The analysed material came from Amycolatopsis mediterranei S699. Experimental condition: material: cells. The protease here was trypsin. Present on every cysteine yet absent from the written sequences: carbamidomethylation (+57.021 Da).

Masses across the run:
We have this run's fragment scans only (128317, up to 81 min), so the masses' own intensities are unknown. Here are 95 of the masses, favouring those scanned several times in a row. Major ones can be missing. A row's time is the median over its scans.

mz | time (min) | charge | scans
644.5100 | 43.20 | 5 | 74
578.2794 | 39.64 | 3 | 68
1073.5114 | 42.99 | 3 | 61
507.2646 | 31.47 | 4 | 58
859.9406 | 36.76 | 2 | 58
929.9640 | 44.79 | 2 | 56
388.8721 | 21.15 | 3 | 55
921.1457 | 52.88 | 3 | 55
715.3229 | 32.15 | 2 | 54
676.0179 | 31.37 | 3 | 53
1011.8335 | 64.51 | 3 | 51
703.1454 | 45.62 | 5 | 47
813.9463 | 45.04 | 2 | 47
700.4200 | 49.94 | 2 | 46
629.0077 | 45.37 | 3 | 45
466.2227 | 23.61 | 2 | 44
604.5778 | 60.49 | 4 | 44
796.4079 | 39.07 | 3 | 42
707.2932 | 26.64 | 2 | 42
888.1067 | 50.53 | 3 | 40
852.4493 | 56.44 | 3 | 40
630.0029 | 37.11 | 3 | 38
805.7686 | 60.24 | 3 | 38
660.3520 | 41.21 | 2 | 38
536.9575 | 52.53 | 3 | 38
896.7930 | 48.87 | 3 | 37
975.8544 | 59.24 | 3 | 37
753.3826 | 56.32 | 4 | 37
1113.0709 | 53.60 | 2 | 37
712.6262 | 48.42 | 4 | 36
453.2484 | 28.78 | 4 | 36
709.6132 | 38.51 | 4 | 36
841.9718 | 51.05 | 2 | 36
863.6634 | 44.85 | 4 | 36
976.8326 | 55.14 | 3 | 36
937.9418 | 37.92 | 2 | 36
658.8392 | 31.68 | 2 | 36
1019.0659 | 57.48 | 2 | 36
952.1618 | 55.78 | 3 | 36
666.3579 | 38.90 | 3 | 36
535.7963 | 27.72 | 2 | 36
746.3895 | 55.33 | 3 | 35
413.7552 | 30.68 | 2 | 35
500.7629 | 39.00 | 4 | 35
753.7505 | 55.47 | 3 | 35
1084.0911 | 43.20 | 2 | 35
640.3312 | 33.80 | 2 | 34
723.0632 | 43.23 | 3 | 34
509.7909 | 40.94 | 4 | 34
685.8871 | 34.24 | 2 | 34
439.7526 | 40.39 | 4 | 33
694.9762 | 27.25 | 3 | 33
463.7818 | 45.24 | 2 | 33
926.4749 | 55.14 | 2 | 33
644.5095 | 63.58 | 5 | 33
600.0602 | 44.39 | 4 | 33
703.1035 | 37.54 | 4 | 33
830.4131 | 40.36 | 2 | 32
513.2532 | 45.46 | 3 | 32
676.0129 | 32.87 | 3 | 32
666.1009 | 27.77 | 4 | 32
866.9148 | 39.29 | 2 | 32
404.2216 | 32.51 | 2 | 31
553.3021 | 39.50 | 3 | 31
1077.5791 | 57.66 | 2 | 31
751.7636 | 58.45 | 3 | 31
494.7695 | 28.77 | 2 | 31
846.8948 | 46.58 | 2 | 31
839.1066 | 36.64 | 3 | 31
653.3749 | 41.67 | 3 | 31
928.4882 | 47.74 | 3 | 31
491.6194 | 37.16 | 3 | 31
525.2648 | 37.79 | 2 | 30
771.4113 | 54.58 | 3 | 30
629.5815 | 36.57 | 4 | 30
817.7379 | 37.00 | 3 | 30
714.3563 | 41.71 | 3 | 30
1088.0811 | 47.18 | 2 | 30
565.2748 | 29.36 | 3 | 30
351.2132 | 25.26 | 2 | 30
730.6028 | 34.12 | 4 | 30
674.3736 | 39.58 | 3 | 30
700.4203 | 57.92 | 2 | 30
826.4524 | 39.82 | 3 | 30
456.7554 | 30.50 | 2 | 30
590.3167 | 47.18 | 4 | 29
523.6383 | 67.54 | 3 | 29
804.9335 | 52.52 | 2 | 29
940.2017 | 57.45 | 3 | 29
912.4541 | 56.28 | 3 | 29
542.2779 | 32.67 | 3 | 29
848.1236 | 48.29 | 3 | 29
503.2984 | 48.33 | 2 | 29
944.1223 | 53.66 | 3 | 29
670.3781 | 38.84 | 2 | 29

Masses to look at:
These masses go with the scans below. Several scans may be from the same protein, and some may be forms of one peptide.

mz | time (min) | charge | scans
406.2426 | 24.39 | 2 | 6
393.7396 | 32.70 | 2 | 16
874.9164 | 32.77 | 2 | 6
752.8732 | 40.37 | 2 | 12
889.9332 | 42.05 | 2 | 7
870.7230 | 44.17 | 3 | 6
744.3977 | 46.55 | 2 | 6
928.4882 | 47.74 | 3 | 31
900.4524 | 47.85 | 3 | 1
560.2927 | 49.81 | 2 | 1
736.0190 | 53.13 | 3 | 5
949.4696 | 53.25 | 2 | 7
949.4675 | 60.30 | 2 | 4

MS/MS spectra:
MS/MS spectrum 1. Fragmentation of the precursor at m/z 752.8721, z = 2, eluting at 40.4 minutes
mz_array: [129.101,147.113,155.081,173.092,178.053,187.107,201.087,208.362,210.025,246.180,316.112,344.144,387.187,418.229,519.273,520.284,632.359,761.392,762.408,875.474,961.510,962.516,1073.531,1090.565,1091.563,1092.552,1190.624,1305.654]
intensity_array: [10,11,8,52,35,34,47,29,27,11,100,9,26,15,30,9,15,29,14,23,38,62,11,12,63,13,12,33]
Suggested sequence: AEDVESLELTGDVK
Estimated confidence: near certain
Next best: n/a
Ions assigned: y1-H2O+ (129.101), y1+ (147.113), a2+ (173.092), b2+ (201.087), y2+ (246.180), b3+ (316.112), EDV internal (344.144), LTGD internal (387.187), y4+ (418.229), y5+ (519.273), y6+ (632.359), y7+ (761.392), y9+ (961.510), y10-NH3+ (1073.531), y10+ (1090.565)

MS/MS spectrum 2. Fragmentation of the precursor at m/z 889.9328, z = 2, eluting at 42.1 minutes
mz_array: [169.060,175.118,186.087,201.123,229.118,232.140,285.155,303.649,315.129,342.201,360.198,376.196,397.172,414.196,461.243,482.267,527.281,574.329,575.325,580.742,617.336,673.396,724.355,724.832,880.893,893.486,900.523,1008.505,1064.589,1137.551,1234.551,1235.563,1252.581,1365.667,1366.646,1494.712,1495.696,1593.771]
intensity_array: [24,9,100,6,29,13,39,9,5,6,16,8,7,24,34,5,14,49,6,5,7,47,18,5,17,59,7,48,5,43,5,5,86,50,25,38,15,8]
Suggested sequence: GQVELDEDGYVLTQGR
Estimated confidence: near certain
Next best: n/a
Ions assigned: b2-NH3+ (169.060), y1+ (175.118), b2+ (186.087), VE-CO internal (201.123), VE internal (229.118), y2+ (232.140), b3+ (285.155), VEL internal (342.201), y3+ (360.198), b4-NH3+ (397.172), b4+ (414.196), y4+ (461.243), b5+ (527.281), y5+ (574.329), y6+ (673.396), y8+ (893.486), y9+ (1008.505), y10+ (1137.551), y11-H2O+ (1234.551), y11-NH3+ (1235.563), y11+ (1252.581), y12+ (1365.667), y13+ (1494.712), y14+ (1593.771)

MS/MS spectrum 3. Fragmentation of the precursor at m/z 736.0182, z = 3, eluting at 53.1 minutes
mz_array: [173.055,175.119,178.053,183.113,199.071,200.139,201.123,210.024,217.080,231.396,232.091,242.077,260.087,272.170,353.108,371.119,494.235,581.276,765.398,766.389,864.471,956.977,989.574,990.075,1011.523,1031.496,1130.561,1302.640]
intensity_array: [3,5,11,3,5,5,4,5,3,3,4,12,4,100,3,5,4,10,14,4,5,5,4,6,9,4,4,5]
Suggested sequence: DGSESTLDVSGFFVAIGHDPR
Estimated confidence: very likely
Next best: n/a
Ions assigned: b2+ (173.055), y1+ (175.119), SE-H2O internal (199.071), SE internal (217.080), a3+ (232.091), b3-H2O+ (242.077), b3+ (260.087), y2+ (272.170), b4-H2O+ (371.119), y5+ (581.276), y7+ (765.398), y8+ (864.471), y9+ (1011.523), y12+ (1302.640)

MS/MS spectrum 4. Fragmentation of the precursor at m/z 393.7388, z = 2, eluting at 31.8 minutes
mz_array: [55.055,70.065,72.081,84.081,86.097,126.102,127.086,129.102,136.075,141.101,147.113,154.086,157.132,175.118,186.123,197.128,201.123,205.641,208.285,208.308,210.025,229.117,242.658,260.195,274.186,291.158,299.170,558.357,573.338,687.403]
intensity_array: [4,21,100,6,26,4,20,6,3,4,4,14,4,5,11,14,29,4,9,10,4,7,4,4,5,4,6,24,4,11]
Suggested sequence: VEGLQLK
Estimated confidence: very likely
Next best: n/a
Ions assigned: V immonium (72.081), K-NH3 immonium (84.081), L/I immonium (86.097), y1-H2O+ (129.102), y1+ (147.113), a2+ (201.123), b2+ (229.117), y4-NH3++ (242.658), y2+ (260.195), GLQ internal (299.170), y5+ (558.357), y6+ (687.403)

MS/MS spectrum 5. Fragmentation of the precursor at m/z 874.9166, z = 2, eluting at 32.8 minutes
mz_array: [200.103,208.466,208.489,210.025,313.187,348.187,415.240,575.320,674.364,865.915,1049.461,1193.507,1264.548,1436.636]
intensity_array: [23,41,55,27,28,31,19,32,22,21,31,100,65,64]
Suggested sequence: QAITAAGSGCSAAIDAER
Estimated confidence: very likely
Next best: n/a
Ions assigned: b2+ (200.103), b3+ (313.187), precursor-H2O++ (865.915), y10+ (1049.461), y12+ (1193.507), y13+ (1264.548), y15+ (1436.636)

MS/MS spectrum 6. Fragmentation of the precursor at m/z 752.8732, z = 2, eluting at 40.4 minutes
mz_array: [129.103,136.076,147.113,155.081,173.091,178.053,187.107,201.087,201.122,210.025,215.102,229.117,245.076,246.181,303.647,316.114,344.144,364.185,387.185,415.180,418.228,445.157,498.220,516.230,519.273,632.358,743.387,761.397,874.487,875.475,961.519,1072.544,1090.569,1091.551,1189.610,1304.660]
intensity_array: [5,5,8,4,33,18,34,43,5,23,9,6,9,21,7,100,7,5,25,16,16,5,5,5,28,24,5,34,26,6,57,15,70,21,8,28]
Same precursor as scan 1 and at about the same time. Recurring here: scan 1's y1+, y2+, y4+, y5+, y6+, y7+, y9+ and y10+.
Suggested sequence: AEDVESLELTGDVK
Estimated confidence: near certain
Next best: n/a
Ions assigned: y1-H2O+ (129.103), y1+ (147.113), a2+ (173.091), DV-CO internal (187.107), b2+ (201.087), SL internal (201.122), DV internal (215.102), VE internal (229.117), ED internal (245.076), y2+ (246.181), b3+ (316.114), EDV internal (344.144), a4+ (387.185), b4+ (415.180), y4+ (418.228), y5+ (519.273), y6+ (632.358), y7-H2O+ (743.387), y7+ (761.397), y8+ (874.487), y9+ (961.519), y10-H2O+ (1072.544), y10+ (1090.569), y11+ (1189.610), y12+ (1304.660)

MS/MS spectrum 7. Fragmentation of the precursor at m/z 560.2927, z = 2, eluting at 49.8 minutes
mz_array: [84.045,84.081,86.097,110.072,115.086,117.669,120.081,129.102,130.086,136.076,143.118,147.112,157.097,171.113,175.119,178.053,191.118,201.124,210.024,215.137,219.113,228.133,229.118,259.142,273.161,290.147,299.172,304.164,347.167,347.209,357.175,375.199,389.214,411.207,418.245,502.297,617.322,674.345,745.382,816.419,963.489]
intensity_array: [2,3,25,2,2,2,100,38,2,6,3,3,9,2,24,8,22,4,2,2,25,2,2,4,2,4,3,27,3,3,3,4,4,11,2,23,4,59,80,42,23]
Suggested sequence: GVFAAGDLVDR
Estimated confidence: near certain
Next best: n/a
Ions assigned: L/I immonium (86.097), F immonium (120.081), a2+ (129.102), b2+ (157.097), y1+ (175.119), FA-CO internal (191.118), DL-CO internal (201.124), FA internal (219.113), DL internal (229.118), y2+ (290.147), b3+ (304.164), a4+ (347.209), AGDL internal (357.175), b4+ (375.199), y3+ (389.214), y4+ (502.297), y5+ (617.322), y6+ (674.345), y7+ (745.382), y8+ (816.419), y9+ (963.489)

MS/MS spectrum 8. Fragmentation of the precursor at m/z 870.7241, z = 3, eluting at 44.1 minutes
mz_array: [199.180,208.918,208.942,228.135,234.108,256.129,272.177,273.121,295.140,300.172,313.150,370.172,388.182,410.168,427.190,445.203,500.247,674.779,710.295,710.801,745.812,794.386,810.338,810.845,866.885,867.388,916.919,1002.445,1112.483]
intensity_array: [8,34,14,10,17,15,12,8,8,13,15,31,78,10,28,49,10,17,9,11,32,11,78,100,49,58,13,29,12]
Suggested sequence: WLAEHGDSDAHEAAELVGGGYGPGTN
Estimated confidence: very likely
Next best: n/a
Ions assigned: y2+ (234.108), PGT internal (256.129), a2+ (272.177), y3-H2O+ (273.121), b2+ (300.172), GPGT internal (313.150), y4-H2O+ (370.172), y4+ (388.182), y5-H2O+ (427.190), y5+ (445.203), b4+ (500.247), b12++ (674.779), b13++ (710.295), b13++ isotope (710.801), b14++ (745.812), b15++ (810.338), b15++ isotope (810.845), b16++ (866.885), b16++ isotope (867.388)

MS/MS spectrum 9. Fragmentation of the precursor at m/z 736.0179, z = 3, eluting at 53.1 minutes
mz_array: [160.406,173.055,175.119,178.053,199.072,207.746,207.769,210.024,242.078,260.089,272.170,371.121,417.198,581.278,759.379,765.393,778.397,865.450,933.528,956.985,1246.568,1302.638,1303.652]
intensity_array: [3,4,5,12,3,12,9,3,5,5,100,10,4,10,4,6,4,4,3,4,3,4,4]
Same precursor as scan 3 and at about the same time. Recurring here: scan 3's b2+, b3+, y1+, y2+, y5+, y7+ and y12+.
Suggested sequence: DGSESTLDVSGFFVAIGHDPR
Estimated confidence: very likely
Next best: n/a
Ions assigned: b2+ (173.055), y1+ (175.119), b3-H2O+ (242.078), b3+ (260.089), y2+ (272.170), b4-H2O+ (371.121), STLD internal (417.198), y5+ (581.278), y7+ (765.393), y12+ (1302.638), y12+ isotope (1303.652)

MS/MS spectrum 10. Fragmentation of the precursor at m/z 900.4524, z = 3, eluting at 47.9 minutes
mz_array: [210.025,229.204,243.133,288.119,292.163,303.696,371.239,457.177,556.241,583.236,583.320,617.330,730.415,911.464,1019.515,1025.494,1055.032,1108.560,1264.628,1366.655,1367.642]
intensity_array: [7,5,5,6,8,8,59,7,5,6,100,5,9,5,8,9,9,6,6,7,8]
Suggested sequence: unassigned

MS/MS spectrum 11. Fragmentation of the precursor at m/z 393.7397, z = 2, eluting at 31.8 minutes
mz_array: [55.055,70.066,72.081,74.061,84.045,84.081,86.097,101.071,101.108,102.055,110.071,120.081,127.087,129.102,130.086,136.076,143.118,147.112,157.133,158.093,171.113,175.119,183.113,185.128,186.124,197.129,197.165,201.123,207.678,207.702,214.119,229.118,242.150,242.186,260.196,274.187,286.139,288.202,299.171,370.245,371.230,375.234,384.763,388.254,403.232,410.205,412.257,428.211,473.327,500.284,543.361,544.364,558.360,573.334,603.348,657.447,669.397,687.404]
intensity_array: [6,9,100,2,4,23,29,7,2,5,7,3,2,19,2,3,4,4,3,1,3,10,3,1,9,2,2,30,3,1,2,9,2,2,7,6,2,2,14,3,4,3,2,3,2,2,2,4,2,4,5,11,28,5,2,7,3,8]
Same precursor as scan 4 and at about the same time. Shared peaks include that scan's b2+, y1+, y2+, y5+ and y6+.
Suggested sequence: VEGLQLK
Estimated confidence: near certain
Next best: n/a
Ions assigned: V immonium (72.081), E-H2O immonium (84.045), K-NH3 immonium (84.081), L/I immonium (86.097), Q immonium (101.071), K immonium (101.108), E immonium (102.055), y1-H2O+ (129.102), y1-NH3+ (130.086), GL-CO internal (143.118), y1+ (147.112), GL internal (171.113), a2+ (201.123), b2+ (229.118), LQ internal (242.150), y2-H2O+ (242.186), y2+ (260.196), b3+ (286.139), GLQ internal (299.171), y3-H2O+ (370.245), y3-NH3+ (371.230), y3+ (388.254), GLQL internal (412.257), EGLQ internal (428.211), y5+ (558.360), y6-H2O+ (669.397), y6+ (687.404)

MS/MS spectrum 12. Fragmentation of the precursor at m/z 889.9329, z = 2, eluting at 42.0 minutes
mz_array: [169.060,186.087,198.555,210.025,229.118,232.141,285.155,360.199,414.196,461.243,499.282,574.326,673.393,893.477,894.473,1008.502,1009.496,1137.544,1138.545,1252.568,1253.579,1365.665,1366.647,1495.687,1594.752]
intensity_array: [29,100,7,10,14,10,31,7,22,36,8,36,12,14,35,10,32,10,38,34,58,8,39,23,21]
The same precursor as scan 2 and at about the same time. Recurring here: that scan's y4+, y5+, y6+, y8+, y9+, y10+, y11+ and y12+.
Suggested sequence: GQVELDEDGYVLTQGR
Estimated confidence: near certain
Next best: n/a
Ions assigned: b2-NH3+ (169.060), b2+ (186.087), VE internal (229.118), y2+ (232.141), b3+ (285.155), y3+ (360.199), b4+ (414.196), y4+ (461.243), y5+ (574.326), y6+ (673.393), y8+ (893.477), y9+ (1008.502), y10+ (1137.544), y11+ (1252.568), y12+ (1365.665)

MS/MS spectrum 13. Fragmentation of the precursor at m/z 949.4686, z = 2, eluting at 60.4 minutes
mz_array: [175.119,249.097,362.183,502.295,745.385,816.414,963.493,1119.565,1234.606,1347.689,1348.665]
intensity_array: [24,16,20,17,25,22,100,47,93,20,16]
Compared with scan 7, this peptide measures about 778.35 Da heavier. The peaks in common include scan 7's y1+, y4+, y7+, y8+ and y9+.
Suggested sequence: TSFTNLDGVFAAGDLVDR
Estimated confidence: very likely
Next best: n/a
Ions assigned: y1+ (175.119), y4+ (502.295), y7+ (745.385), y8+ (816.414), y9+ (963.493), y11+ (1119.565), y12+ (1234.606), y13+ (1347.689)

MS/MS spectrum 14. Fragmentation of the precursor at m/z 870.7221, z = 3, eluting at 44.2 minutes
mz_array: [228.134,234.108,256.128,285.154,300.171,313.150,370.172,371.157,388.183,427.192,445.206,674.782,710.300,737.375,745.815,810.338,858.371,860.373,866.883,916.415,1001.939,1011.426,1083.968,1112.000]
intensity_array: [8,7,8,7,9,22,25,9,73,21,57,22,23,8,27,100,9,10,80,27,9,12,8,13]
Same precursor as scan 8 and at about the same time. The peaks in common include that scan's b12++, b13++, b14++, b15++, b16++, y2+, y4+ and y5+.
Suggested sequence: WLAEHGDSDAHEAAELVGGGYGPGTN
Estimated confidence: very likely
Next best: n/a
Ions assigned: y2+ (234.108), PGT internal (256.128), b2+ (300.171), GPGT internal (313.150), y4-H2O+ (370.172), y4-NH3+ (371.157), y4+ (388.183), y5-H2O+ (427.192), y5+ (445.206), b12++ (674.782), b13++ (710.300), b14++ (745.815), b15++ (810.338), b16++ (866.883), b17++ (916.415), b20++ (1001.939), b9+ (1011.426), b22++ (1112.000)

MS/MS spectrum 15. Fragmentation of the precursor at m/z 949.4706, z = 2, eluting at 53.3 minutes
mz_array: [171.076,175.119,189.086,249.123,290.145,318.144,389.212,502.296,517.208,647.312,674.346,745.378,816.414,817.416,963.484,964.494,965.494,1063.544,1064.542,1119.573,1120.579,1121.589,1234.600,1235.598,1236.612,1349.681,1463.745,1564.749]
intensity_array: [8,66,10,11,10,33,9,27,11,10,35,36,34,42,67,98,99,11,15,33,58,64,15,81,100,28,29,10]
Same precursor as scan 13, but 7 min earlier. Recurring here: that scan's y1+, y4+, y7+, y8+, y9+, y11+ and y12+.
Suggested sequence: TSFTNLDGVFAAGDLVDR
Estimated confidence: near certain
Next best: n/a
Ions assigned: b2-H2O+ (171.076), y1+ (175.119), b2+ (189.086), y2+ (290.145), b3-H2O+ (318.144), y3+ (389.212), y4+ (502.296), y6+ (674.346), y7+ (745.378), y8+ (816.414), y9+ (963.484), y11+ (1119.573), y12+ (1234.600)

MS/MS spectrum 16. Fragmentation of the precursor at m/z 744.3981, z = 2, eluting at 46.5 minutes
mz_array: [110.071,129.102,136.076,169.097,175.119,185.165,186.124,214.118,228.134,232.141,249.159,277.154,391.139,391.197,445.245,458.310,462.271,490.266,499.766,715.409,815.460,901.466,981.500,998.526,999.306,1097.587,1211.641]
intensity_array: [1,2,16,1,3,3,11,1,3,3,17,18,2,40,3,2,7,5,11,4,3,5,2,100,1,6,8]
Suggested sequence: YLNVPGEQELLGR
Estimated confidence: near certain
Next best: n/a
Ions assigned: Y immonium (136.076), y1+ (175.119), NV-CO internal (186.124), NV internal (214.118), LN internal (228.134), y2+ (232.141), a2+ (249.159), b2+ (277.154), b3+ (391.197), y4+ (458.310), a4+ (462.271), b4+ (490.266), y9++ (499.766), y6+ (715.409), y8+ (901.466), y9-NH3+ (981.500), y9+ (998.526), y10+ (1097.587), y11+ (1211.641)

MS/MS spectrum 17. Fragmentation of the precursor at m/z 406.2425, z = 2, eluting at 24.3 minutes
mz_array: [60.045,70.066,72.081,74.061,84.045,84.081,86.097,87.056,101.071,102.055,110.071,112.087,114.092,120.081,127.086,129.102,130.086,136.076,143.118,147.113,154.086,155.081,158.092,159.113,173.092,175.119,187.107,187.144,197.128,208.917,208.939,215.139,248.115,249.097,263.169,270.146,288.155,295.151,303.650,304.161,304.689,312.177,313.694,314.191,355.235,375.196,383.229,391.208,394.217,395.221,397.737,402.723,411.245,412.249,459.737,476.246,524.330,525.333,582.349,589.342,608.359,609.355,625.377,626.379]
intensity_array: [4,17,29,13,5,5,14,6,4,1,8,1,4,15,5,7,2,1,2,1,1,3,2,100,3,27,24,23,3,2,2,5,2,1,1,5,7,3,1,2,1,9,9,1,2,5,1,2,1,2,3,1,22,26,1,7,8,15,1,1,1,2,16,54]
Suggested sequence: SVTIVHR
Estimated confidence: very likely
Next best: SVTLVHR, long shot
Ions assigned, assuming the first: a1+ (60.045), V immonium (72.081), T immonium (74.061), L/I immonium (86.097), H immonium (110.071), R-NH3 immonium (112.087), y1-NH3+ (158.092), a2+ (159.113), y1+ (175.119), b2+ (187.107), TI-CO internal (187.144), TI-H2O internal (197.128), TI internal (215.139), b3-H2O+ (270.146), b3+ (288.155), y2-NH3+ (295.151), y2+ (312.177), b4-H2O+ (383.229), y3-NH3+ (394.217), y3+ (411.245), y4+ (524.330), y5+ (625.377)

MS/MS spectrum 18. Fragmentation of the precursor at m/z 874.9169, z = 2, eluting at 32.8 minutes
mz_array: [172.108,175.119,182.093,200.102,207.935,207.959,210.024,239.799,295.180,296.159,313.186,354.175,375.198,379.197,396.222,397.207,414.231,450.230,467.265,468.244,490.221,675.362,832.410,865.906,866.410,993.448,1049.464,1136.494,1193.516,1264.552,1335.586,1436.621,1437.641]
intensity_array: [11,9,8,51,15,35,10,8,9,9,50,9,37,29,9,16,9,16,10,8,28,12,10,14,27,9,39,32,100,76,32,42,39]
Same precursor as scan 5 and at about the same time. Shared peaks include scan 5's b2+, b3+, y10+, y12+, y13+ and y15+.
Suggested sequence: QAITAAGSGCSAAIDAER
Estimated confidence: near certain
Next best: n/a
Ions assigned: a2+ (172.108), y1+ (175.119), b2-H2O+ (182.093), b2+ (200.102), b3-H2O+ (295.180), b3-NH3+ (296.159), b3+ (313.186), y3+ (375.198), b4-H2O+ (396.222), b4-NH3+ (397.207), b4+ (414.231), b5-H2O+ (467.265), b5-NH3+ (468.244), y4+ (490.221), y8+ (832.410), precursor-H2O++ (865.906), precursor-NH3++ (866.410), y10+ (1049.464), y11+ (1136.494), y12+ (1193.516), y13+ (1264.552), y14+ (1335.586), y15+ (1436.621)

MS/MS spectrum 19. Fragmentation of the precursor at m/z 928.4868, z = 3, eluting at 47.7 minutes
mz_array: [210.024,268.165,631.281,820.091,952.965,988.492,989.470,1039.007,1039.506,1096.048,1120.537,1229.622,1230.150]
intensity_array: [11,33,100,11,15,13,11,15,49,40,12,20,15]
Suggested sequence: none found

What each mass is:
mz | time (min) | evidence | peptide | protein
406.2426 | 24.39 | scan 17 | SVTIVHR | Thioredoxin reductase (A0A9R0P8I3)
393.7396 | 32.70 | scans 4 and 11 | VEGLQLK | Thioredoxin reductase (A0A9R0P8I3)
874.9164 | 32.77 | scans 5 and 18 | QAITAAGSGCSAAIDAER | Thioredoxin reductase (A0A9R0P8I3)
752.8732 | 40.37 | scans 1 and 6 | AEDVESLELTGDVK | Thioredoxin reductase (A0A9R0P8I3)
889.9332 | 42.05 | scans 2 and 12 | GQVELDEDGYVLTQGR | Thioredoxin reductase (A0A9R0P8I3)
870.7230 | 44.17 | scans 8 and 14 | WLAEHGDSDAHEAAELVGGGYGPGTN | Thioredoxin reductase (A0A9R0P8I3)
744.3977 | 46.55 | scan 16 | YLNVPGEQELLGR | Thioredoxin reductase (A0A9R0P8I3)
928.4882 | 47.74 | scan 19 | unlabelled | -
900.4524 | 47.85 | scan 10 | unlabelled | -
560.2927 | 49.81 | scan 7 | GVFAAGDLVDR | Thioredoxin reductase (A0A9R0P8I3)
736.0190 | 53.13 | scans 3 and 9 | DGSESTLDVSGFFVAIGHDPR | Thioredoxin reductase (A0A9R0P8I3)
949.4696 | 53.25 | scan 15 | TSFTNLDGVFAAGDLVDR | Thioredoxin reductase (A0A9R0P8I3)
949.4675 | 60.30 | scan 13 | TSFTNLDGVFAAGDLVDR | Thioredoxin reductase (A0A9R0P8I3)

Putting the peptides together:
- Scans 1, 2, 3, 4, 5, 6, 7, 8, 9, 11, 12, 13, 14, 15, 16, 17 and 18: 10 peptides of Thioredoxin reductase (RAM_47960, A0A9R0P8I3). These scans cover residues 49-62, 86-98, 138-144, 181-187, 191-211, 217-250 and 254-297 of its 297 residues.